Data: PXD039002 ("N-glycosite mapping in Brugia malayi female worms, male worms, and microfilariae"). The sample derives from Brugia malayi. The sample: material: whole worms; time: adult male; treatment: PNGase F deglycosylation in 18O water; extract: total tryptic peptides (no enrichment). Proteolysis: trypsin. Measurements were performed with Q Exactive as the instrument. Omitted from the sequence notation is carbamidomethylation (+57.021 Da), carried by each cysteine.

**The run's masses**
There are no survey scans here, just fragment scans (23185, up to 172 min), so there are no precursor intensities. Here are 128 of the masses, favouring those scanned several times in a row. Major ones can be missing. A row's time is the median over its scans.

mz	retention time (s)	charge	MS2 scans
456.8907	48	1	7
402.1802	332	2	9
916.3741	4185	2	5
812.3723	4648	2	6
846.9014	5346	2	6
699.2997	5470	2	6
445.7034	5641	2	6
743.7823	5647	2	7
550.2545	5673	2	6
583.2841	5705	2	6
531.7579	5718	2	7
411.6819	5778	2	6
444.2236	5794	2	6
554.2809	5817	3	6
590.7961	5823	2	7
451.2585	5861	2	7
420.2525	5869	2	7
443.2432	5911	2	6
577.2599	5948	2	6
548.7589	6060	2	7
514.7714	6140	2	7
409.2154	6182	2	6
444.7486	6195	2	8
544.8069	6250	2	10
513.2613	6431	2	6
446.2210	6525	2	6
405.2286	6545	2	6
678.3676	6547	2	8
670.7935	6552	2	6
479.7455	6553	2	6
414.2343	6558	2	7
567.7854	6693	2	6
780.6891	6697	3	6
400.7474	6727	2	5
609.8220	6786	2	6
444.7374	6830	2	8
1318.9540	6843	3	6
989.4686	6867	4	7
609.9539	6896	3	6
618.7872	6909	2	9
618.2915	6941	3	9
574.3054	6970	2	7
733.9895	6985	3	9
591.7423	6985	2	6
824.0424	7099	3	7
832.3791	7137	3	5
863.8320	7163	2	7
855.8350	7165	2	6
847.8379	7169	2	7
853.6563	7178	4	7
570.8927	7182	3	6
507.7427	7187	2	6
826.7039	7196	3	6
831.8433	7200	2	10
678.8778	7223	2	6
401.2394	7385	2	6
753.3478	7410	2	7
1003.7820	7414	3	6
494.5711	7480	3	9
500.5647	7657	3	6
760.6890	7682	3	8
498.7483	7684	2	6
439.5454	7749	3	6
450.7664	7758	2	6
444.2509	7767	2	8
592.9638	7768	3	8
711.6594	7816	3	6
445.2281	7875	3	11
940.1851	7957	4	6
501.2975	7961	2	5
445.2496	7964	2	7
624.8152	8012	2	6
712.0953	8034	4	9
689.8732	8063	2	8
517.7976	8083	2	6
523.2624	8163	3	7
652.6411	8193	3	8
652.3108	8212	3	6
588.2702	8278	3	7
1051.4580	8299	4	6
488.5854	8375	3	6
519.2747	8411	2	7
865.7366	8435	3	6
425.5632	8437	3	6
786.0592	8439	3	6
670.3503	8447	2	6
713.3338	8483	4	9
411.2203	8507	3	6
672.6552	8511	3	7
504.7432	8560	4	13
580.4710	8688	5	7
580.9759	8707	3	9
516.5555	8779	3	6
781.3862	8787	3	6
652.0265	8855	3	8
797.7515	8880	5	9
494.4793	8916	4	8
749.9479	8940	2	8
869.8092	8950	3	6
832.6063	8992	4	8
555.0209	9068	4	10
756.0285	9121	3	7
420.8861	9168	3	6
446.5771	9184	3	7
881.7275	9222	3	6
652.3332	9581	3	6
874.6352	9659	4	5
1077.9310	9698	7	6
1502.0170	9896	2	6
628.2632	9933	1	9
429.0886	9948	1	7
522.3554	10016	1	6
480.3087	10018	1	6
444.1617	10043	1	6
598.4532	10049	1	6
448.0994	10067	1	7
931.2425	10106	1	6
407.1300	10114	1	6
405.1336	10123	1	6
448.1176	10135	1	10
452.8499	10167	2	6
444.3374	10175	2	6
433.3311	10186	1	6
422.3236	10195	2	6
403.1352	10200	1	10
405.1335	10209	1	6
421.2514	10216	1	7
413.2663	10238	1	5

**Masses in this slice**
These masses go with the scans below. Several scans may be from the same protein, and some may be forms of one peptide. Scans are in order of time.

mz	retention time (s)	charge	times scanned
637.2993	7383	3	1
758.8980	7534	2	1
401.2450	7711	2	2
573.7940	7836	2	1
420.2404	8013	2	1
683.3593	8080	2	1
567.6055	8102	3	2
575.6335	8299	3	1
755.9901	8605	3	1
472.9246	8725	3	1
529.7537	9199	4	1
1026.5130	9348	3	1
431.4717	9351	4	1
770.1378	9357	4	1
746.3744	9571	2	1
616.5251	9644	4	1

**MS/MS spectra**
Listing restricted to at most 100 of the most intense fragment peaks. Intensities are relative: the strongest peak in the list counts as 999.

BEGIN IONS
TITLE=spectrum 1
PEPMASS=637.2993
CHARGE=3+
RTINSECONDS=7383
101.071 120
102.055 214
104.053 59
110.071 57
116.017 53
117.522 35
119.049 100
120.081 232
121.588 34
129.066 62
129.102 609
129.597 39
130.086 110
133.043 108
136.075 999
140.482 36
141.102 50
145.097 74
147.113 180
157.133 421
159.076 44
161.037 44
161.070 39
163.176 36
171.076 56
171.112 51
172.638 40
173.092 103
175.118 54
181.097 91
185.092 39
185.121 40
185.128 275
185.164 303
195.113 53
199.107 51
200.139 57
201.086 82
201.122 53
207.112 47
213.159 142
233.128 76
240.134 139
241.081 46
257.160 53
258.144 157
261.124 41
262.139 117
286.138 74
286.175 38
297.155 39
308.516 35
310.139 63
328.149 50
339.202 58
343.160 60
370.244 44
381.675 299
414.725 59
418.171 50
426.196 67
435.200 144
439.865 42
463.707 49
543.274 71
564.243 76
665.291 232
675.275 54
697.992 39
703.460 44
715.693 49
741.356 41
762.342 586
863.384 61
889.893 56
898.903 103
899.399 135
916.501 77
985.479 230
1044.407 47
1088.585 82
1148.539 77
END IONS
Fragment annotation:
| m/z | ion |
|---|---|
| 147.113 | y1 +K |
| 435.200 | y3 +CQ |
| 564.243 | y4 +E |
| 665.291 | y5 +T |
| 762.342 | y6 +P |
| 381.675 | y6 2+ |
| 863.384 | y14 2+ |
| 898.903 | y15 2+ +A |
| 185.128 | b2 +IA |
| 985.479 | b9 |
| 1148.539 | b10 +Y |
| 129.102 | y1-H2O |
| 130.086 | y1-NH3 |
| 257.160 | y2-H2O |
| 258.144 | y2-NH3 |
| 418.171 | y3-NH3 |
| 889.893 | y15-H2O 2+ |
| 157.133 | a2 |
| 286.175 | a3 |
| 171.112 | int(PT-CO) |
| 173.092 | int(AE-CO) |
| 181.097 | int(PT-H2O) |
| 199.107 | int(PT) |
| 201.086 | int(AE) |
| 233.128 | int(YP-CO) |
| 261.124 | int(YP) |
| 286.138 | int(GEV) |
| 310.139 | int(PTE-H2O) |
| 328.149 | int(PTE) |
| 101.071 | Q immonium |
| 102.055 | E immonium |
| 133.043 | C(cam) immonium |
| 136.075 | Y immonium |
| 899.399 | y15 2+ iso1 |
Best candidate: IAEEKGEVEYPTECQK
Confidence: very strong
Alternatives: n/a
Protein: UV excision repair protein RAD23 (bma-rad-23, A0A0K0JSB7)

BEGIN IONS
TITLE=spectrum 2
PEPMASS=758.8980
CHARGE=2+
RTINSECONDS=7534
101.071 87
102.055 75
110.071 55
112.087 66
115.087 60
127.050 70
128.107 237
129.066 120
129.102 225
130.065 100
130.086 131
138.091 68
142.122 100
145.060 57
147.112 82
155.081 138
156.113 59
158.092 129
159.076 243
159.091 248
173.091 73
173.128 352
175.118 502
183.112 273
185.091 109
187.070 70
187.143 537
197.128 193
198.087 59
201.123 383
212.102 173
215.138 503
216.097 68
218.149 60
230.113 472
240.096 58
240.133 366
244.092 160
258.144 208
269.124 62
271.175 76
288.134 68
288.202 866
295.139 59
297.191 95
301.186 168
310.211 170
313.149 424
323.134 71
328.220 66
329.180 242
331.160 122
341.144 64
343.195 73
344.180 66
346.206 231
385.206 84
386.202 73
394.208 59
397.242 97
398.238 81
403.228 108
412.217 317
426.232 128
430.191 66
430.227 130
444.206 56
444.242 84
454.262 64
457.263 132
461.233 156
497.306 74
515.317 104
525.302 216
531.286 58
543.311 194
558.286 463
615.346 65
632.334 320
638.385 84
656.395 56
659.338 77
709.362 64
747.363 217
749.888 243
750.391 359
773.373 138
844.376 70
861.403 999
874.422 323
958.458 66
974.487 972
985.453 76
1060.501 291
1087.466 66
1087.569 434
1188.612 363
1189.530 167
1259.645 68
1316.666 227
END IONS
Fragment annotation:
| m/z | ion |
|---|---|
| 175.118 | y1 +R |
| 288.202 | y2 +L |
| 403.228 | y3 +D |
| 531.286 | y4 +Q |
| 632.334 | y5 +T |
| 747.363 | y6 +D |
| 861.403 | y7 +N |
| 974.487 | y8 +I |
| 1087.569 | y9 +I |
| 1188.612 | y10 +T |
| 1259.645 | y11 +A |
| 1316.666 | y12 +G |
| 709.362 | y13 2+ +T |
| 201.123 | b2 +VT |
| 258.144 | b3 +G |
| 329.180 | b4 +A |
| 430.227 | b5 +T |
| 543.311 | b6 +I |
| 656.395 | b7 +I |
| 158.092 | y1-NH3 |
| 271.175 | y2-NH3 |
| 386.202 | y3-NH3 |
| 844.376 | y7-NH3 |
| 183.112 | b2-H2O |
| 240.133 | b3-H2O |
| 412.217 | b5-H2O |
| 525.302 | b6-H2O |
| 638.385 | b7-H2O |
| 173.128 | a2 |
| 301.186 | a4 |
| 515.317 | a6 |
| 749.888 | precursor-H2O 2+ |
| 750.391 | precursor-NH3 2+ |
| 129.066 | int(GA) |
| 155.081 | int(AT-H2O) |
| 159.076 | int(TG) |
| 173.091 | int(AT) |
| 212.102 | int(TQ-H2O) |
| 216.097 | int(QD-CO) |
| 230.113 | int(TQ) |
| 244.092 | int(QD) |
| 331.160 | int(TGAT) |
| 343.195 | int(GATI) |
| 444.206 | int(INDT) |
| 101.071 | Q immonium |
| 112.087 | R-NH3 immonium |
Best candidate: VTGATIINDTQDLR
Confidence: strong
Alternatives: n/a
Protein: T-complex protein 1 subunit gamma (bma-cct-3, A0A0K0IYP4)
Another precursor seems to contribute: ITIEWTNTPDGAAK [z=2] - y1 147.112, b2 215.138, y2 218.149, b3 328.220, y4 346.206, b4 457.263, y5 461.233, y6 558.286, y7 659.338, y8 773.373, y9 874.422, y10 1060.501

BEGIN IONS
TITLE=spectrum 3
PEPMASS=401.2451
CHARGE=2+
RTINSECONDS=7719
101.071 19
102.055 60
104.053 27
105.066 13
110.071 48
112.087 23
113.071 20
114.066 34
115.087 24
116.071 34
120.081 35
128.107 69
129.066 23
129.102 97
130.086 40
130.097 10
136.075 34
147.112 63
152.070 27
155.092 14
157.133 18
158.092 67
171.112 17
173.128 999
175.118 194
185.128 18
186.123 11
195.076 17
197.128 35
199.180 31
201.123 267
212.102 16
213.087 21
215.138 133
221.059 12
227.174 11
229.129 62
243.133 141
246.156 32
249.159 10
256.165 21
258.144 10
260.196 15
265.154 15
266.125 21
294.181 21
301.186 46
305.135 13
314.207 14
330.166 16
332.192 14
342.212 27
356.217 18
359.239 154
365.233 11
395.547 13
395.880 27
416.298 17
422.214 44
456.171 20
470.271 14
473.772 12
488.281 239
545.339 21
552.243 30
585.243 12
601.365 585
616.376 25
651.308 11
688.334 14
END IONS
Fragment annotation:
| m/z | ion |
|---|---|
| 175.118 | y1 +R |
| 246.156 | y2 +A |
| 359.239 | y3 +I |
| 488.281 | y4 +E |
| 601.365 | y5 +I |
| 301.186 | y5 2+ |
| 201.123 | b2 +SI |
| 314.207 | b3 +I |
| 158.092 | y1-NH3 |
| 229.129 | y2-NH3 |
| 342.212 | y3-NH3 |
| 470.271 | y4-H2O |
| 173.128 | a2 |
| 157.133 | int(IA-CO) |
| 185.128 | int(IA) |
| 199.180 | int(II-CO) |
| 215.138 | int(IE-CO) |
| 227.174 | int(II) |
| 243.133 | int(IE) |
| 356.217 | int(IIE) |
| 102.055 | E immonium |
| 112.087 | R-NH3 immonium |
Best candidate: SIIEIAR
Confidence: very strong
Alternatives: n/a
Protein: T-complex protein 1 subunit gamma (bma-cct-3, A0A0K0IYP4)

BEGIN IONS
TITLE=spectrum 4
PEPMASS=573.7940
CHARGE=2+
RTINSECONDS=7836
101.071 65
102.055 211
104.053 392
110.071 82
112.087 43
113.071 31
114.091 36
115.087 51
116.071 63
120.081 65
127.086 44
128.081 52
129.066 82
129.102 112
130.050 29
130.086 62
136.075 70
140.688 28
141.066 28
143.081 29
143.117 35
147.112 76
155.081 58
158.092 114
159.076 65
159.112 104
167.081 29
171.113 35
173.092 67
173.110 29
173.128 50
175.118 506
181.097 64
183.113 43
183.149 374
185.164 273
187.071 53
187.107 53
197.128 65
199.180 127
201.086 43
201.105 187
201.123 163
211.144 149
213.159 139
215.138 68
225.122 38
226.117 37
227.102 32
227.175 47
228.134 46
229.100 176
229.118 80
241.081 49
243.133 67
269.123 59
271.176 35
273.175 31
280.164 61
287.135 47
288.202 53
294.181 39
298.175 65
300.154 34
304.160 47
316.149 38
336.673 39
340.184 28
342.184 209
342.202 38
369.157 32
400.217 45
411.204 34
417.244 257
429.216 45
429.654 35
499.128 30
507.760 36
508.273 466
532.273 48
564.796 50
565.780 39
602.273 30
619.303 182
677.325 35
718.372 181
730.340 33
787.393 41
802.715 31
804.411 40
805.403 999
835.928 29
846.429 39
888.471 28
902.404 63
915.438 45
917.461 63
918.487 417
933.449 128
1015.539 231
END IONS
Fragment annotation:
| m/z | ion |
|---|---|
| 175.118 | y1 +R |
| 304.160 | y2 +E |
| 417.244 | y3 +L |
| 532.273 | y4 +D |
| 619.303 | y5 +S |
| 718.372 | y6 +V |
| 805.403 | y7 +S |
| 918.487 | y8 +I |
| 1015.539 | y9 +P |
| 508.273 | y9 2+ |
| 229.100 | b2 +MP |
| 342.184 | b3 +I |
| 429.216 | b4 +S |
| 730.340 | b7 +VSD |
| 158.092 | y1-NH3 |
| 287.135 | y2-NH3 |
| 400.217 | y3-NH3 |
| 602.273 | y5-NH3 |
| 787.393 | y7-H2O |
| 411.204 | b4-H2O |
| 201.105 | a2 |
| 159.112 | int(SV-CO) |
| 173.128 | int(IS-CO) |
| 183.113 | int(IS-H2O) |
| 183.149 | int(PI-CO) |
| 187.107 | int(SV) |
| 201.123 | int(IS) |
| 211.144 | int(PI) |
| 215.138 | int(LE-CO) |
| 225.122 | int(LE-H2O) |
| 229.118 | int(DL) |
| 243.133 | int(LE) |
| 280.164 | int(PIS-H2O) |
| 298.175 | int(PIS) |
| 316.149 | int(SDL) |
| 102.055 | E immonium |
| 104.053 | M immonium |
| 112.087 | R-NH3 immonium |
Best candidate: MPISVSDLER
Confidence: very strong
Alternatives: n/a
Protein: Ubiquitin carboxyl-terminal hydrolase 7 (Bm4659, A0A1P6C2T1)

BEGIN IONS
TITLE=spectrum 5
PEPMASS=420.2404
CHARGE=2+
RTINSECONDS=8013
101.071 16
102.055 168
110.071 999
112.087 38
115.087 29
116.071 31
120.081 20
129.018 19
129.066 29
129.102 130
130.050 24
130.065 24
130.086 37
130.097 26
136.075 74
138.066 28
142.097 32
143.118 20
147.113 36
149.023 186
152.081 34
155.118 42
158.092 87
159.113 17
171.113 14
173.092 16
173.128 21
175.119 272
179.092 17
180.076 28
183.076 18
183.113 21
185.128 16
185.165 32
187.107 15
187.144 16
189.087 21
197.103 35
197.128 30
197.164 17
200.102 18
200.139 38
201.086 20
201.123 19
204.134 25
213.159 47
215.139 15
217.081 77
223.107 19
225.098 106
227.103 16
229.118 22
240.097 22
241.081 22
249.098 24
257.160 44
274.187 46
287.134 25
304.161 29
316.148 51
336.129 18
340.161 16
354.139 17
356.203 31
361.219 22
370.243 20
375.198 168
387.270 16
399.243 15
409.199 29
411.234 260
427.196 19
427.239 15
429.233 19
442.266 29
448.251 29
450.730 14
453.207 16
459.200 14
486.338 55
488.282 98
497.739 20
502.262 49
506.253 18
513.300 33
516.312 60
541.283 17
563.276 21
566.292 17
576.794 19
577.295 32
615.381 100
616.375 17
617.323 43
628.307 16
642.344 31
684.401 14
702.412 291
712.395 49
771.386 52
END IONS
Fragment annotation:
| m/z | ion |
|---|---|
| 175.119 | y1 +R |
| 274.187 | y2 +V |
| 387.270 | y3 +L |
| 486.338 | y4 +V |
| 615.381 | y5 +E |
| 702.412 | y6 +S |
| 225.098 | b2 +HS |
| 354.139 | b3 +E |
| 453.207 | b4 +V |
| 566.292 | b5 +L |
| 158.092 | y1-NH3 |
| 257.160 | y2-NH3 |
| 370.243 | y3-NH3 |
| 684.401 | y6-H2O |
| 336.129 | b3-H2O |
| 197.103 | a2 |
| 411.234 | precursor-H2O 2+ |
| 185.165 | int(VL-CO) |
| 189.087 | int(SE-CO) |
| 201.123 | int(EV-CO) |
| 213.159 | int(VL) |
| 217.081 | int(SE) |
| 229.118 | int(EV) |
| 316.148 | int(SEV) |
| 429.233 | int(SEVL) |
| 102.055 | E immonium |
| 110.071 | H immonium |
| 112.087 | R-NH3 immonium |
Best candidate: HSEVLVR
Confidence: very strong
Alternatives: n/a
Protein: Bm14680 (Bm14680, A0A0J9XRE3)
Another precursor seems to contribute: KIEAAEEIAER [z=3] - y2 304.161, y3 375.198, b4 442.266, y4 488.282, b5 513.300, y5 617.323, b6 642.344, b7 771.386

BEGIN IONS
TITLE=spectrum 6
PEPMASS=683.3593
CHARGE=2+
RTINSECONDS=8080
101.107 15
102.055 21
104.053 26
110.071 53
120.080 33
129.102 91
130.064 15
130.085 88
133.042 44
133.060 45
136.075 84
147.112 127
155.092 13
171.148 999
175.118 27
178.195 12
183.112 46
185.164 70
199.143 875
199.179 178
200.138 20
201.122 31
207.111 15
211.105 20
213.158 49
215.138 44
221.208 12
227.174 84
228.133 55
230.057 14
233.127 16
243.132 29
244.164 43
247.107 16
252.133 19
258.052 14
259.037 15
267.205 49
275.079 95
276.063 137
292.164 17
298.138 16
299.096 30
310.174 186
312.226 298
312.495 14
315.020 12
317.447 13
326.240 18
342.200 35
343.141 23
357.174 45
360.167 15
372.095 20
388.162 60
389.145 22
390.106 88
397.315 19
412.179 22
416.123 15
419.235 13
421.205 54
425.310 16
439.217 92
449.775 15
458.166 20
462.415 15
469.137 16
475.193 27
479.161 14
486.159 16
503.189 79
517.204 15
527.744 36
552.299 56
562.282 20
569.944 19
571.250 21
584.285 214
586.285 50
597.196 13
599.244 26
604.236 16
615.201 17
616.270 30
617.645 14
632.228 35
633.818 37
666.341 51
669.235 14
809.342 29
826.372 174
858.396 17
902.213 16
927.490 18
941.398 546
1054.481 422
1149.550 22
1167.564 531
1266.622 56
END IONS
Fragment annotation:
| m/z | ion |
|---|---|
| 147.112 | y1 +K |
| 310.174 | y2 +Y |
| 439.217 | y3 +E |
| 552.299 | y4 +L |
| 666.341 | y5 +N |
| 826.372 | y6 +C |
| 941.398 | y7 +D |
| 1054.481 | y8 +L |
| 527.744 | y8 2+ |
| 1167.564 | y9 +L |
| 584.285 | y9 2+ |
| 1266.622 | y10 +V |
| 633.818 | y10 2+ |
| 199.143 | b2 +VV |
| 312.226 | b3 +L |
| 425.310 | b4 +L |
| 927.490 | b8 |
| 129.102 | y1-H2O |
| 130.085 | y1-NH3 |
| 292.164 | y2-H2O |
| 421.205 | y3-H2O |
| 809.342 | y6-NH3 |
| 1149.550 | y9-H2O |
| 171.148 | a2 |
| 397.315 | a4 |
| 185.164 | int(VL-CO) |
| 199.179 | int(LL-CO) |
| 200.138 | int(NL-CO) |
| 213.158 | int(VL) |
| 215.138 | int(LE-CO) |
| 227.174 | int(LL) |
| 228.133 | int(NL) |
| 243.132 | int(LE) |
| 275.079 | int(CN) |
| 276.063 | int(DC) |
| 326.240 | int(VLL) |
| 342.200 | int(LLD) |
| 357.174 | int(NLE) |
| 388.162 | int(CNL) |
| 389.145 | int(LDC) |
| 390.106 | int(DCN) |
| 503.189 | int(LDCN) |
| 517.204 | int(CNLE) |
| 101.107 | K immonium |
| 102.055 | E immonium |
| 133.042 | C(cam) immonium |
| 136.075 | Y immonium |
Best candidate: VVLLDCNLEYK
Confidence: very strong
Alternatives: n/a
Protein: T-complex protein 1 subunit gamma (bma-cct-3, A0A0K0IYP4)

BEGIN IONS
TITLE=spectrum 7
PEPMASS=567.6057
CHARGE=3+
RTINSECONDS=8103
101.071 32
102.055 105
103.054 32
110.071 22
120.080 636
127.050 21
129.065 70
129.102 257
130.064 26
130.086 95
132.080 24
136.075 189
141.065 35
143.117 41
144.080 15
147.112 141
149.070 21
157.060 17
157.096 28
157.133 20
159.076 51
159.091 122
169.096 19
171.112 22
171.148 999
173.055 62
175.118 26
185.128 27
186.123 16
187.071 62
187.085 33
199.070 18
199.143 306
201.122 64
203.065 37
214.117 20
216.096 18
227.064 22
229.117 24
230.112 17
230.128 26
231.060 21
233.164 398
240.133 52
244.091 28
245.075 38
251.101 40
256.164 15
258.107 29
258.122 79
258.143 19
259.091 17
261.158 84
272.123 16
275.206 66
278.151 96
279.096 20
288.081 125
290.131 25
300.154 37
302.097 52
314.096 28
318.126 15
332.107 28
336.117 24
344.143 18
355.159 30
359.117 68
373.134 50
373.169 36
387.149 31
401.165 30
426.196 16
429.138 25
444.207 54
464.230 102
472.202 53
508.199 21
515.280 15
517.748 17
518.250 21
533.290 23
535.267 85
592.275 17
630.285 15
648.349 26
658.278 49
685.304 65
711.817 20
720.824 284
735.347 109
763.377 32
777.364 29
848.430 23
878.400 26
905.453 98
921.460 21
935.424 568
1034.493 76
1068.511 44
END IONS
Fragment annotation:
| m/z | ion |
|---|---|
| 147.112 | y1 +K |
| 275.206 | y2 +K |
| 533.290 | y4 +EE |
| 735.347 | y6 +SD |
| 848.430 | y7 +I |
| 905.453 | y8 +G |
| 1068.511 | y9 +Y |
| 592.275 | y10 2+ +D |
| 685.304 | y12 2+ +GE |
| 720.824 | y13 2+ +A |
| 777.364 | y14 2+ +I |
| 261.158 | b2 +FI |
| 129.102 | y1-H2O |
| 130.086 | y1-NH3 |
| 515.280 | y4-H2O |
| 258.143 | y4-H2O 2+ |
| 711.817 | y13-H2O 2+ |
| 233.164 | a2 |
| 258.107 | int(AGE) |
| 302.097 | int(GED) |
| 314.096 | int(SDE-H2O) |
| 332.107 | int(SDE) |
| 336.117 | int(DYG) |
| 373.134 | int(AGED) |
| 373.169 | int(GISD) |
| 102.055 | E immonium |
| 120.080 | F immonium |
| 136.075 | Y immonium |
Best candidate: FIAGEDYGISDEEKK
Confidence: very strong
Alternatives: n/a
Protein: NADH dehydrogenase [ubiquinone] 1 beta subcomplex subunit 4 (Bma-nuo-6, A0A0J9Y791)
Another precursor seems to contribute: VVGDDIAWMK [z=2] - b2 199.143, b3 256.164, y2 278.151, y3 464.230, y4 535.267, y5 648.349, y6 763.377, y7 878.400, y8 935.424, y9 1034.493

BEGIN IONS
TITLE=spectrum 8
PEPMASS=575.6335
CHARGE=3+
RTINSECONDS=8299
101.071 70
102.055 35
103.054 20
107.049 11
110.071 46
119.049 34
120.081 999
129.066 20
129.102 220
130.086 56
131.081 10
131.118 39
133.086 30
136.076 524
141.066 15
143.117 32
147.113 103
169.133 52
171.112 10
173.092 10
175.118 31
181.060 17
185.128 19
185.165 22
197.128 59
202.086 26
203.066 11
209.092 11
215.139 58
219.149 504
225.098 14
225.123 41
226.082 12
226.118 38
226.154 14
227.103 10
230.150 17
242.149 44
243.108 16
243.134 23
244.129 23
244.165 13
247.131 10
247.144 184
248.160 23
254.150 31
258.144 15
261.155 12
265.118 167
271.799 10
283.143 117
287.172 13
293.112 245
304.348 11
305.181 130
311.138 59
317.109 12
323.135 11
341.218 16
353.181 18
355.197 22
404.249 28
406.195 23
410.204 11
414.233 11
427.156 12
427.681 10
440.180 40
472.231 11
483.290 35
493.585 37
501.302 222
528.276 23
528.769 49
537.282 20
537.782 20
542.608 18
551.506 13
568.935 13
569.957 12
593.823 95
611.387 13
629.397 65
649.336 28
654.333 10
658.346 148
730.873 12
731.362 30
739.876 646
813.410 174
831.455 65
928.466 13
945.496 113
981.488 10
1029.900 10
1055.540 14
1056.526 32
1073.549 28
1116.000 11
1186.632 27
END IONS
Fragment annotation:
| m/z | ion |
|---|---|
| 147.113 | y1 +K |
| 248.160 | y2 +T |
| 305.181 | y3 +G |
| 404.249 | y4 +V |
| 501.302 | y5 +P |
| 629.397 | y6 +K |
| 831.455 | y8 +SD |
| 945.496 | y9 +N |
| 1073.549 | y10 +Q |
| 537.282 | y10 2+ |
| 1186.632 | y11 +L |
| 593.823 | y11 2+ |
| 658.346 | y12 2+ +E |
| 739.876 | y13 2+ +Y |
| 493.585 | y13 3+ |
| 813.410 | y14 2+ +F |
| 542.608 | y14 3+ |
| 247.144 | b2 +VF |
| 410.204 | b3 +Y |
| 129.102 | y1-H2O |
| 130.086 | y1-NH3 |
| 230.150 | y2-H2O |
| 287.172 | y3-H2O |
| 483.290 | y5-H2O |
| 242.149 | y5-H2O 2+ |
| 611.387 | y6-H2O |
| 928.466 | y9-NH3 |
| 1055.540 | y10-H2O |
| 1056.526 | y10-NH3 |
| 528.276 | y10-H2O 2+ |
| 528.769 | y10-NH3 2+ |
| 649.336 | y12-H2O 2+ |
| 730.873 | y13-H2O 2+ |
| 731.362 | y13-NH3 2+ |
| 219.149 | a2 |
| 569.957 | precursor-NH3 3+ |
| 169.133 | int(PV-CO) |
| 197.128 | int(PV) |
| 203.066 | int(SD) |
| 215.139 | int(EL-CO) |
| 225.123 | int(EL-H2O) |
| 226.154 | int(KP) |
| 243.108 | int(QN) |
| 243.134 | int(EL) |
| 244.129 | int(DK) |
| 254.150 | int(PVG) |
| 258.144 | int(VGT) |
| 265.118 | int(YE-CO) |
| 283.143 | int(FY-CO) |
| 293.112 | int(YE) |
| 311.138 | int(FY) |
| 317.109 | int(NSD) |
| 355.197 | int(PVGT) |
| 406.195 | int(YEL) |
| 440.180 | int(FYE) |
| 101.071 | Q immonium |
| 102.055 | E immonium |
| 120.081 | F immonium |
| 136.076 | Y immonium |
| 537.782 | y10 2+ iso1 |
Best candidate: VFYELQNSDKPVGTK
Confidence: very strong
Alternatives: n/a
Protein: Ubiquitin carboxyl-terminal hydrolase 7 (Bm4659, A0A1P6C2T1)

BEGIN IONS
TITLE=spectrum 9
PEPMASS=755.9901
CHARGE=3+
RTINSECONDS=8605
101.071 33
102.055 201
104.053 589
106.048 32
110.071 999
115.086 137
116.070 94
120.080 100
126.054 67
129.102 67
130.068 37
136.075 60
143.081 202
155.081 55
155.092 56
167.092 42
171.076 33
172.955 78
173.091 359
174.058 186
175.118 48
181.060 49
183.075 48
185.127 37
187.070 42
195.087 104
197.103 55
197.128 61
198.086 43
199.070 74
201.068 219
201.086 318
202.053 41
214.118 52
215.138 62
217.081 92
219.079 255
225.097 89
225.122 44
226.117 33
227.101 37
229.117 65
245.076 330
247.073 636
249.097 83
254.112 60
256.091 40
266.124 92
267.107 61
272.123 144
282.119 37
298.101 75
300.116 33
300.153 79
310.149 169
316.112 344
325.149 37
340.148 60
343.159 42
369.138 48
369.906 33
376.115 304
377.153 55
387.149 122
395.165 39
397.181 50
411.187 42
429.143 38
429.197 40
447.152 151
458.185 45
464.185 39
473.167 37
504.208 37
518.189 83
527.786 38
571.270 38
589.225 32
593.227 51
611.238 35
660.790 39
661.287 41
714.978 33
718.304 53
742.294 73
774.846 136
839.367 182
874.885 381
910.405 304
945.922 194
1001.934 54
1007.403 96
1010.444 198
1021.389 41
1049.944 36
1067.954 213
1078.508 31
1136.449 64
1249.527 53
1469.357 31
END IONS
Fragment annotation:
| m/z | ion |
|---|---|
| 116.070 | y1 +P |
| 173.091 | y2 +G |
| 310.149 | y3 +H |
| 397.181 | y4 +S |
| 742.294 | y7 +SEE |
| 1007.403 | y9 +HQ |
| 504.208 | y9 2+ |
| 1136.449 | y10 +E |
| 1249.527 | y11 +L |
| 660.790 | y12 2+ +A |
| 718.304 | y13 2+ +D |
| 774.846 | y14 2+ +L |
| 839.367 | y15 2+ +E |
| 874.885 | y16 2+ +A |
| 910.405 | y17 2+ +A |
| 945.922 | y18 2+ +A |
| 1010.444 | y19 2+ +E |
| 1067.954 | y20 2+ +D |
| 247.073 | b2 +MD |
| 376.115 | b3 +E |
| 447.152 | b4 +A |
| 518.189 | b5 +A |
| 589.225 | b6 +A |
| 155.081 | y2-H2O |
| 1001.934 | y19-NH3 2+ |
| 429.143 | b4-H2O |
| 219.079 | a2 |
| 115.086 | int(AA-CO) |
| 143.081 | int(AA) |
| 167.092 | int(HG-CO) |
| 183.075 | int(EA-H2O) |
| 185.127 | int(AL) |
| 187.070 | int(DA) |
| 195.087 | int(HG) |
| 197.103 | int(SH-CO) |
| 199.070 | int(SE-H2O) |
| 201.086 | int(EA) |
| 214.118 | int(AAA) |
| 217.081 | int(SE) |
| 225.097 | int(SH) |
| 229.117 | int(LD) |
| 245.076 | int(DE) |
| 249.097 | int(EH-H2O) |
| 254.112 | int(EAA-H2O) |
| 266.124 | int(HQ) |
| 267.107 | int(EH) |
| 272.123 | int(EAA) |
| 282.119 | int(SHG) |
| 298.101 | int(DEA-H2O) |
| 300.153 | int(LDA) |
| 316.112 | int(DEA) |
| 343.159 | int(EAAA) |
| 377.153 | int(EHQ-H2O) |
| 387.149 | int(DEAA) |
| 395.165 | int(EHQ) |
| 429.197 | int(AELD) |
| 101.071 | Q immonium |
| 102.055 | E immonium |
| 104.053 | M immonium |
| 110.071 | H immonium |
| 661.287 | y12 2+ iso1 |
Best candidate: MDEAAAELDALEHQSEESHGP
Confidence: very strong
Alternatives: n/a
Protein: UV excision repair protein RAD23 (bma-rad-23, A0A0K0JSB7)

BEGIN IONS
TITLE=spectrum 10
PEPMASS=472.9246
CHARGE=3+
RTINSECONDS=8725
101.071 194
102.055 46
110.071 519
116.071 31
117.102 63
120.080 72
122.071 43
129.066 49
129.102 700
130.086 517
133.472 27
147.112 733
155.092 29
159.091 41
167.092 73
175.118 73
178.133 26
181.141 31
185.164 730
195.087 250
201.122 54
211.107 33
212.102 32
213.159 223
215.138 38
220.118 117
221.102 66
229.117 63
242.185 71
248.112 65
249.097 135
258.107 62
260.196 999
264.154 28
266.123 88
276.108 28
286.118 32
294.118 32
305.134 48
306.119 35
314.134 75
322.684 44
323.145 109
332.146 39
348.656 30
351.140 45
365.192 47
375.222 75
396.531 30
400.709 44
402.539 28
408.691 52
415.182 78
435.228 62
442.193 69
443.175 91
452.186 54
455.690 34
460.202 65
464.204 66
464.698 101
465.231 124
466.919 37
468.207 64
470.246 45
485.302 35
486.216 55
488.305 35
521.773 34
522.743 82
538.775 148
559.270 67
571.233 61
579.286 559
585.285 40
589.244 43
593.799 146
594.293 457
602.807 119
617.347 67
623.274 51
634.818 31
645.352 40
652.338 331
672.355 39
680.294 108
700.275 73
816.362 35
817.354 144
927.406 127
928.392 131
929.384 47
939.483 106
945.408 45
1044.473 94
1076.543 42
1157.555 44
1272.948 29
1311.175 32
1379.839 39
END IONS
Fragment annotation:
| m/z | ion |
|---|---|
| 147.112 | y1 +K |
| 260.196 | y2 +I |
| 375.222 | y3 +D |
| 488.305 | y4 +I |
| 617.347 | y5 +E |
| 939.483 | y8 +GHQ |
| 470.246 | y8 2+ |
| 1076.543 | y9 +H |
| 538.775 | y9 2+ |
| 602.807 | y10 2+ +Q |
| 652.338 | y11 2+ +V |
| 435.228 | y11 3+ |
| 213.159 | b2 +IV |
| 672.355 | b6 |
| 400.709 | b7 2+ +Q |
| 465.231 | b8 2+ +E |
| 521.773 | b9 2+ +I |
| 1157.555 | b10 +D |
| 579.286 | b10 2+ |
| 129.102 | y1-H2O |
| 130.086 | y1-NH3 |
| 242.185 | y2-H2O |
| 593.799 | y10-H2O 2+ |
| 594.293 | y10-NH3 2+ |
| 185.164 | a2 |
| 466.919 | precursor-H2O 3+ |
| 167.092 | int(HG-CO) |
| 195.087 | int(HG) |
| 201.122 | int(ID-CO) |
| 229.117 | int(ID) |
| 258.107 | int(QE) |
| 266.123 | int(QH) |
| 323.145 | int(QHG) |
| 332.146 | int(HGH) |
| 365.192 | int(VQH) |
| 452.186 | int(GHQE) |
| 460.202 | int(QHGH) |
| 486.216 | int(QEID) |
| 101.071 | Q immonium |
| 102.055 | E immonium |
| 110.071 | H immonium |
Best candidate: IVQHGHQEIDIK
Confidence: very strong
Alternatives: n/a
Protein: T-complex protein 1 subunit gamma (bma-cct-3, A0A0K0IYP4)

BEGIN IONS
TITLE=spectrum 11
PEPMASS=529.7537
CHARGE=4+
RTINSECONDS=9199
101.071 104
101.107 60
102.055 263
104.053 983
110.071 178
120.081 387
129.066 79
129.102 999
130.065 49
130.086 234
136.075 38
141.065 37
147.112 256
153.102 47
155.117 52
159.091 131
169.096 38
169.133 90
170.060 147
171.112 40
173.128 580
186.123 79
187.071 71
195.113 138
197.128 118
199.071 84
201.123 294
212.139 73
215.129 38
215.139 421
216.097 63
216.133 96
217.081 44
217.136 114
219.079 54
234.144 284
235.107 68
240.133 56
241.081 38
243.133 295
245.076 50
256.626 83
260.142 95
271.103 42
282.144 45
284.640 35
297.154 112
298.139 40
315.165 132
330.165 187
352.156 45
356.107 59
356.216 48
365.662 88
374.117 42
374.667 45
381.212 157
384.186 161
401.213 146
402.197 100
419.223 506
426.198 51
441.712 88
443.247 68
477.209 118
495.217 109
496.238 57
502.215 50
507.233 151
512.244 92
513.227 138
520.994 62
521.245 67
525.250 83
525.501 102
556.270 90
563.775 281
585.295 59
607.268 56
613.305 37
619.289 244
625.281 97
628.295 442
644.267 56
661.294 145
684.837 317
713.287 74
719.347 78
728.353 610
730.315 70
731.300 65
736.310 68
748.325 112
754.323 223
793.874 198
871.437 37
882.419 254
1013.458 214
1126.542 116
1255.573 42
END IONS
Fragment annotation:
| m/z | ion |
|---|---|
| 147.112 | y1 +K |
| 234.144 | y2 +S |
| 381.212 | y3 +F |
| 496.238 | y4 +D |
| 625.281 | y5 +E |
| 754.323 | y6 +E |
| 882.419 | y7 +K |
| 441.712 | y7 2+ |
| 1013.458 | y8 +M |
| 507.233 | y8 2+ |
| 1126.542 | y9 +I |
| 563.775 | y9 2+ |
| 1255.573 | y10 +E |
| 628.295 | y10 2+ |
| 684.837 | y11 2+ +L |
| 728.353 | y12 2+ +S |
| 793.874 | y13 2+ +M |
| 186.123 | b2 +KG |
| 315.165 | b3 +E |
| 402.197 | b4 +S |
| 661.294 | b6 +QM |
| 748.325 | b7 +S |
| 374.667 | b7 2+ |
| 129.102 | y1-H2O |
| 130.086 | y1-NH3 |
| 216.133 | y2-H2O |
| 607.268 | y5-H2O |
| 736.310 | y6-H2O |
| 619.289 | y10-H2O 2+ |
| 719.347 | y12-H2O 2+ |
| 169.096 | b2-NH3 |
| 297.154 | b3-H2O |
| 298.139 | b3-NH3 |
| 384.186 | b4-H2O |
| 512.244 | b5-H2O |
| 513.227 | b5-NH3 |
| 256.626 | b5-H2O 2+ |
| 644.267 | b6-NH3 |
| 730.315 | b7-H2O |
| 731.300 | b7-NH3 |
| 365.662 | b7-H2O 2+ |
| 101.107 | a1 |
| 525.250 | precursor-H2O 4+ |
| 525.501 | precursor-NH3 4+ |
| 173.128 | int(SL-CO) |
| 187.071 | int(GE) |
| 199.071 | int(ES-H2O) |
| 201.123 | int(SL) |
| 215.139 | int(LE-CO) |
| 216.097 | int(SQ) |
| 217.081 | int(ES) |
| 219.079 | int(MS) |
| 235.107 | int(FS) |
| 243.133 | int(LE) |
| 245.076 | int(ED) |
| 260.142 | int(MK) |
| 330.165 | int(SLE) |
| 356.107 | int(EED-H2O) |
| 356.216 | int(LEI) |
| 374.117 | int(EED) |
| 443.247 | int(SLEI) |
| 502.215 | int(KEED) |
| 101.071 | Q immonium |
| 102.055 | E immonium |
| 104.053 | M immonium |
| 120.081 | F immonium |
Best candidate: KGESQMSLEIMKEEDFSK
Confidence: very strong
Alternatives: n/a
Protein: T-complex protein 1 subunit gamma (bma-cct-3, A0A0K0IYP4)

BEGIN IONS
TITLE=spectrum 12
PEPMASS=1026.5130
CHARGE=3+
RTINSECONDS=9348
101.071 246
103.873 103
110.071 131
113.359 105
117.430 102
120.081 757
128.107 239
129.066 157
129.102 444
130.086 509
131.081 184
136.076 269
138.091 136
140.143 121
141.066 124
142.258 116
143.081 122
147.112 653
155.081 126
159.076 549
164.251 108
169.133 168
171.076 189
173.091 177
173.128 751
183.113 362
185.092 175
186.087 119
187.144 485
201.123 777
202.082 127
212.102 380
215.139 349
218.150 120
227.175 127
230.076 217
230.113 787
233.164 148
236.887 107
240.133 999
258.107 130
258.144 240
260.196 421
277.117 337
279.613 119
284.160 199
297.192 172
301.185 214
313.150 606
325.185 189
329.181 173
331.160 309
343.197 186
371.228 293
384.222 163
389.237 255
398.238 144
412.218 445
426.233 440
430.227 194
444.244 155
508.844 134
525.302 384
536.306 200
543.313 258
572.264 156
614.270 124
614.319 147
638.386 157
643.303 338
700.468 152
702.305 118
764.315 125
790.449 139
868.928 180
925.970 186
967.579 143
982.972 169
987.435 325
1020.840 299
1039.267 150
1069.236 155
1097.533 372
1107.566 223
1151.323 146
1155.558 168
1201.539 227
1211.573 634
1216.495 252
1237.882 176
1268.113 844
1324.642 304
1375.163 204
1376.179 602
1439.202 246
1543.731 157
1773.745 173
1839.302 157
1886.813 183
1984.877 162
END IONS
Compared with scan 2, the neutral mass is about 1560.74 Da heavier. Shared peaks include scan 2's b2, b3, b4, b5 and b6.
Fragment annotation:
| m/z | ion |
|---|---|
| 147.112 | y1 +K |
| 260.196 | y2 +I |
| 389.237 | y3 +E |
| 536.306 | y4 +F |
| 1107.566 | y10 |
| 1211.573 | y21 2+ |
| 1268.113 | y22 2+ +I |
| 1324.642 | y23 2+ +I |
| 1439.202 | y26 2+ +GAT |
| 201.123 | b2 +VT |
| 258.144 | b3 +G |
| 329.181 | b4 +A |
| 430.227 | b5 +T |
| 543.313 | b6 +I |
| 129.102 | y1-H2O |
| 130.086 | y1-NH3 |
| 371.228 | y3-H2O |
| 183.113 | b2-H2O |
| 240.133 | b3-H2O |
| 412.218 | b5-H2O |
| 525.302 | b6-H2O |
| 638.386 | b7-H2O |
| 173.128 | a2 |
| 301.185 | a4 |
| 1020.840 | precursor-NH3 3+ |
| 129.066 | int(GA) |
| 131.081 | int(TG-CO) |
| 141.066 | int(TG-H2O) |
| 155.081 | int(AT-H2O) |
| 159.076 | int(TG) |
| 173.091 | int(AT) |
| 186.087 | int(NA) |
| 187.144 | int(TI-CO) |
| 202.082 | int(ND-CO) |
| 212.102 | int(TQ-H2O) |
| 215.139 | int(TI) |
| 227.175 | int(II) |
| 230.076 | int(ND) |
| 230.113 | int(TQ) |
| 277.117 | int(FE) |
| 331.160 | int(TGAT) |
| 343.197 | int(GATI) |
| 101.071 | Q immonium |
| 120.081 | F immonium |
Best candidate: VTGATIINDTQDLREEDVGTNADLFEIK
Confidence: strong
Alternatives: n/a
Protein: T-complex protein 1 subunit gamma (bma-cct-3, A0A0K0IYP4)

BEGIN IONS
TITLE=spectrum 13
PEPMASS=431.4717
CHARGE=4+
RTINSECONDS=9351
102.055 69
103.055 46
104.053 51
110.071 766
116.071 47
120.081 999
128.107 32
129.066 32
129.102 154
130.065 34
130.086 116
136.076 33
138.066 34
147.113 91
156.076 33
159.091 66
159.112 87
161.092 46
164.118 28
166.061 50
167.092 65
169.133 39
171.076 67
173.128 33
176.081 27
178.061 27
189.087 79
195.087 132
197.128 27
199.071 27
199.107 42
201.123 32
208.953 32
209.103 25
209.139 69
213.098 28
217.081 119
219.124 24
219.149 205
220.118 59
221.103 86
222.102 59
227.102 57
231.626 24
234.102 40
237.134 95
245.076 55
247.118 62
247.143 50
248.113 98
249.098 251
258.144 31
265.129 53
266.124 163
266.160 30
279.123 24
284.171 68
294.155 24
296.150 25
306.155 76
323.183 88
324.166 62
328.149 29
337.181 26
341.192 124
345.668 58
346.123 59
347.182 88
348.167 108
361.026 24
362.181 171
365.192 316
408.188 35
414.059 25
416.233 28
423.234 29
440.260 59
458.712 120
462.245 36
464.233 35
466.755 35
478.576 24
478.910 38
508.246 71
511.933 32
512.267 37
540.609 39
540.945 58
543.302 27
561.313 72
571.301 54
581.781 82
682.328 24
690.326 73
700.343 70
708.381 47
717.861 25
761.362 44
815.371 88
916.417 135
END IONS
Fragment annotation: none
Best candidate: no peptide assigned

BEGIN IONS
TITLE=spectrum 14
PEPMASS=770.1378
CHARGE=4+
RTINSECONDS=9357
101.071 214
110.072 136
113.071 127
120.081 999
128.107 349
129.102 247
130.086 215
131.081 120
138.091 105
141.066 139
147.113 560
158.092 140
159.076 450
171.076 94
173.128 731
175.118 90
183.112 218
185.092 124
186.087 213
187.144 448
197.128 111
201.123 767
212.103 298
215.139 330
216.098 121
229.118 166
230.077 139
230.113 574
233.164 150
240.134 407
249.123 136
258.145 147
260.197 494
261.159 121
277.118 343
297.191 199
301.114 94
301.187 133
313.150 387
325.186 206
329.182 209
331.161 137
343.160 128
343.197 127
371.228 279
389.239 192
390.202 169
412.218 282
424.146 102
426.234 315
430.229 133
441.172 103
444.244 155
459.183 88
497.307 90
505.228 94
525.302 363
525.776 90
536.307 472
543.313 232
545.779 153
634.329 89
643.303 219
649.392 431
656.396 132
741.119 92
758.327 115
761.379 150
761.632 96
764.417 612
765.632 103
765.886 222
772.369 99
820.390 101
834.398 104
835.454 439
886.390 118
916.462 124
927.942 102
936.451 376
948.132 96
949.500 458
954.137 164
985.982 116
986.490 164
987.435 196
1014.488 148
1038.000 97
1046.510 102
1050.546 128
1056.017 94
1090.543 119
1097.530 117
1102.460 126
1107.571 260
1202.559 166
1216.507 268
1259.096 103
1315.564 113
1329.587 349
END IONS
The same neutral mass as scan 12, in a different charge state and at about the same time. Shared peaks include scan 12's b4, b5, b6, y1, y2, y3, y4 and y10.
Fragment annotation:
| m/z | ion |
|---|---|
| 147.113 | y1 +K |
| 260.197 | y2 +I |
| 389.239 | y3 +E |
| 536.307 | y4 +F |
| 649.392 | y5 +L |
| 764.417 | y6 +D |
| 835.454 | y7 +A |
| 949.500 | y8 +N |
| 1050.546 | y9 +T |
| 525.776 | y9 2+ |
| 1107.571 | y10 +G |
| 1046.510 | y18 2+ |
| 201.123 | b2 +VT |
| 258.145 | b3 +G |
| 329.182 | b4 +A |
| 430.229 | b5 +T |
| 543.313 | b6 +I |
| 656.396 | b7 +I |
| 936.451 | b17 2+ |
| 985.982 | b18 2+ +V |
| 1014.488 | b19 2+ +G |
| 129.102 | y1-H2O |
| 130.086 | y1-NH3 |
| 371.228 | y3-H2O |
| 1090.543 | y10-NH3 |
| 545.779 | y10-NH3 2+ |
| 916.462 | y16-NH3 2+ |
| 1038.000 | y18-NH3 2+ |
| 1202.559 | y21-H2O 2+ |
| 1259.096 | y22-H2O 2+ |
| 183.112 | b2-H2O |
| 240.134 | b3-H2O |
| 412.218 | b5-H2O |
| 525.302 | b6-H2O |
| 927.942 | b17-NH3 2+ |
| 1056.017 | b20-H2O 2+ |
| 173.128 | a2 |
| 301.187 | a4 |
| 765.632 | precursor-H2O 4+ |
| 765.886 | precursor-NH3 4+ |
| 131.081 | int(TG-CO) |
| 141.066 | int(TG-H2O) |
| 158.092 | int(NA-CO) |
| 159.076 | int(TG) |
| 186.087 | int(NA) |
| 187.144 | int(TI-CO) |
| 197.128 | int(TI-H2O) |
| 212.103 | int(TQ-H2O) |
| 215.139 | int(TI) |
| 216.098 | int(TN) |
| 229.118 | int(DL) |
| 230.077 | int(ND) |
| 230.113 | int(TQ) |
| 233.164 | int(LF-CO) |
| 249.123 | int(FE-CO) |
| 261.159 | int(LF) |
| 277.118 | int(FE) |
| 301.114 | int(NAD) |
| 331.161 | int(TGAT) |
| 343.160 | int(IND) |
| 343.197 | int(GATI) |
| 390.202 | int(LFE) |
| 459.183 | int(NDTQ) |
| 505.228 | int(DLFE) |
| 101.071 | Q immonium |
| 120.081 | F immonium |
| 986.490 | b18 2+ iso1 |
Best candidate: VTGATIINDTQDLREEDVGTNADLFEIK
Confidence: very strong
Alternatives: n/a
Protein: T-complex protein 1 subunit gamma (bma-cct-3, A0A0K0IYP4)

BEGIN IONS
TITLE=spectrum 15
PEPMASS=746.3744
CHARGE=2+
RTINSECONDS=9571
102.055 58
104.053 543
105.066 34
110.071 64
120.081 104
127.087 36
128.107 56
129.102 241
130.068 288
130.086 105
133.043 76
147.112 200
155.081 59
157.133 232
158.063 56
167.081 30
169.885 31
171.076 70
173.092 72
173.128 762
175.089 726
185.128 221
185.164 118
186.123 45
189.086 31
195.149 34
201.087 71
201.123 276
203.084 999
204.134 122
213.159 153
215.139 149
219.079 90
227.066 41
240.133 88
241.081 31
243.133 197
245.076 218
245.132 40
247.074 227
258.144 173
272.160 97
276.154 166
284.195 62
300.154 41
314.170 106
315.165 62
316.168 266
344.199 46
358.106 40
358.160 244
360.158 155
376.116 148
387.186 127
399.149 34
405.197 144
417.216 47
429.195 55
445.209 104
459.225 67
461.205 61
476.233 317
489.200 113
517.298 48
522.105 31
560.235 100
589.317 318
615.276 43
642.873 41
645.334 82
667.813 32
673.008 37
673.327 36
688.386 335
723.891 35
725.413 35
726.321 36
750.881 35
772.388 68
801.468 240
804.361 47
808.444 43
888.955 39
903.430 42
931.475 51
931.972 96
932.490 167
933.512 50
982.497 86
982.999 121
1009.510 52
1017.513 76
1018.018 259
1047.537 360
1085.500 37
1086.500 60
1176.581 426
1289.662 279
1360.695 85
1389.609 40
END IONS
Fragment annotation:
| m/z | ion |
|---|---|
| 147.112 | y1 +K |
| 276.154 | y2 +E |
| 405.197 | y3 +E |
| 476.233 | y4 +A |
| 589.317 | y5 +L |
| 688.386 | y6 +V |
| 801.468 | y7 +I |
| 1047.537 | y9 +DM |
| 1176.581 | y10 +E |
| 1289.662 | y11 +L |
| 645.334 | y11 2+ |
| 1360.695 | y12 +A |
| 203.084 | b2 +MA |
| 316.168 | b3 +L |
| 445.209 | b4 +E |
| 560.235 | b5 +D |
| 804.361 | b7 +MI |
| 903.430 | b8 +V |
| 129.102 | y1-H2O |
| 130.086 | y1-NH3 |
| 258.144 | y2-H2O |
| 387.186 | y3-H2O |
| 175.089 | a2 |
| 417.216 | a4 |
| 157.133 | int(AL-CO) |
| 173.092 | int(AE-CO) |
| 185.128 | int(AL) |
| 185.164 | int(IV-CO) |
| 201.087 | int(AE) |
| 213.159 | int(IV) |
| 215.139 | int(LE-CO) |
| 219.079 | int(DM-CO) |
| 227.066 | int(ED-H2O) |
| 243.133 | int(LE) |
| 245.076 | int(ED) |
| 245.132 | int(MI) |
| 247.074 | int(DM) |
| 284.195 | int(VLA) |
| 314.170 | int(ALE) |
| 344.199 | int(MIV) |
| 358.106 | int(EDM-H2O) |
| 358.160 | int(LED) |
| 360.158 | int(DMI) |
| 376.116 | int(EDM) |
| 429.195 | int(ALED) |
| 459.225 | int(DMIV) |
| 489.200 | int(LEDM) |
| 102.055 | E immonium |
| 104.053 | M immonium |
Best candidate: MALEDMIVLAEEK
Confidence: very strong
Alternatives: n/a
Protein: T-complex protein 1 subunit gamma (bma-cct-3, A0A0K0IYP4)

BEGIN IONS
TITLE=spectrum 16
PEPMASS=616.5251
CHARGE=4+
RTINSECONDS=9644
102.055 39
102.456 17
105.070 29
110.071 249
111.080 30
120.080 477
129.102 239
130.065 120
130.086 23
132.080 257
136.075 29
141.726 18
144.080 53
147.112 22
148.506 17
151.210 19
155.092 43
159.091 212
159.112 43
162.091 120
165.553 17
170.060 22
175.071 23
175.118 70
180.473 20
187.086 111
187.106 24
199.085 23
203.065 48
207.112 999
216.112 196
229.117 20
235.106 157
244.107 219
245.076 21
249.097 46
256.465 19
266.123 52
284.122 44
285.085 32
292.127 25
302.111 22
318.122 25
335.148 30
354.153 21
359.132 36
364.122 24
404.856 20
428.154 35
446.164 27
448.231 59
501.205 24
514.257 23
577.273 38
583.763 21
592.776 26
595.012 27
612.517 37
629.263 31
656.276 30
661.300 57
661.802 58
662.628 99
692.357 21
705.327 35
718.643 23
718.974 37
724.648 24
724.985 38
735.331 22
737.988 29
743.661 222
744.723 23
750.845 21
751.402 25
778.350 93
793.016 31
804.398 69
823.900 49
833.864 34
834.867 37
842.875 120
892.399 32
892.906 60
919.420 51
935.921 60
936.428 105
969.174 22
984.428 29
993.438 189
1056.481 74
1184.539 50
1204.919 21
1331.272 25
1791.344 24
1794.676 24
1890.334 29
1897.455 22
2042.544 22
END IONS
Fragment annotation:
| m/z | ion |
|---|---|
| 175.118 | y1 +R |
| 335.148 | y2 +C |
| 448.231 | y3 +L |
| 577.273 | y4 +E |
| 705.327 | y5 +Q |
| 804.398 | y6 +V |
| 919.420 | y7 +D |
| 1056.481 | y8 +H |
| 1184.539 | y9 +Q |
| 592.776 | y9 2+ |
| 661.300 | y10 2+ +H |
| 778.350 | y12 2+ +SF |
| 842.875 | y13 2+ +E |
| 892.399 | y14 2+ +V |
| 935.921 | y15 2+ +S |
| 993.438 | y16 2+ +D |
| 662.628 | y16 3+ |
| 724.648 | y17 3+ +W |
| 743.661 | y18 3+ +G |
| 235.106 | b2 +SF |
| 292.127 | b3 +G |
| 318.122 | y2-NH3 |
| 583.763 | y9-H2O 2+ |
| 833.864 | y13-H2O 2+ |
| 984.428 | y16-H2O 2+ |
| 207.112 | a2 |
| 159.112 | int(SV-CO) |
| 175.071 | int(DS-CO) |
| 187.106 | int(SV) |
| 203.065 | int(DS) |
| 216.112 | int(GW-CO) |
| 229.117 | int(VE) |
| 244.107 | int(GW) |
| 266.123 | int(HQ) |
| 302.111 | int(WD) |
| 359.132 | int(GWD) |
| 446.164 | int(GWDS) |
| 501.205 | int(ESFH) |
| 102.055 | E immonium |
| 110.071 | H immonium |
| 120.080 | F immonium |
| 159.091 | W immonium |
| 661.802 | y10 2+ iso1 |
| 724.985 | y17 3+ iso1 |
| 892.906 | y14 2+ iso1 |
| 936.428 | y15 2+ iso1 |
Best candidate: SFGWDSVESFHQHDVQELCR
Confidence: very strong
Alternatives: n/a
Protein: Ubiquitin carboxyl-terminal hydrolase 7 (Bm4659, A0A1P6C2T1)

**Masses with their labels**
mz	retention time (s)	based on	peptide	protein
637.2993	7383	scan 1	IAEEKGEVEYPTECQK	bma-rad-23
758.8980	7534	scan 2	VTGATIINDTQDLR	bma-cct-3
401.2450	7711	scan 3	SIIEIAR	bma-cct-3
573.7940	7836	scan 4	MPISVSDLER	Ubiquitin carboxyl-terminal hydrolase 7 (A0A1P6C2T1)
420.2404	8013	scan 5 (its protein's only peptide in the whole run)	HSEVLVR	Bm14680 (A0A0J9XRE3) (rests on one peptide)
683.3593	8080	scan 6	VVLLDCNLEYK	bma-cct-3
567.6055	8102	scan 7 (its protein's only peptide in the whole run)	FIAGEDYGISDEEKK	Bma-nuo-6 (rests on one peptide)
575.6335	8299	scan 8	VFYELQNSDKPVGTK	Ubiquitin carboxyl-terminal hydrolase 7 (A0A1P6C2T1)
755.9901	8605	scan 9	MDEAAAELDALEHQSEESHGP	bma-rad-23
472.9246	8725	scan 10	IVQHGHQEIDIK	bma-cct-3
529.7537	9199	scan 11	KGESQMSLEIMKEEDFSK	bma-cct-3
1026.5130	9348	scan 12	VTGATIINDTQDLREEDVGTNADLFEIK	bma-cct-3
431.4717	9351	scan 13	unknown	-
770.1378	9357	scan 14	VTGATIINDTQDLREEDVGTNADLFEIK	bma-cct-3
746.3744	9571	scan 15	MALEDMIVLAEEK	bma-cct-3
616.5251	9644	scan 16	SFGWDSVESFHQHDVQELCR	Ubiquitin carboxyl-terminal hydrolase 7 (A0A1P6C2T1)

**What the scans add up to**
- Scans 1 and 9: 2 peptides of UV excision repair protein RAD23 (bma-rad-23, A0A0K0JSB7). These scans cover residues 30-45 and 312-332 of its 332 residues.
- Scans 2, 3, 6, 10, 11, 12, 14 and 15: 7 peptides of T-complex protein 1 subunit gamma (bma-cct-3, A0A0K0IYP4). These scans cover residues 82-88, 131-143, 189-200, 242-270 and 330-357 of its 547 residues.
- Scans 4, 8 and 16: 3 peptides of Ubiquitin carboxyl-terminal hydrolase 7 (Bm4659, A0A1P6C2T1). These scans cover residues 291-305, 310-329 and 938-947 of its 1172 residues.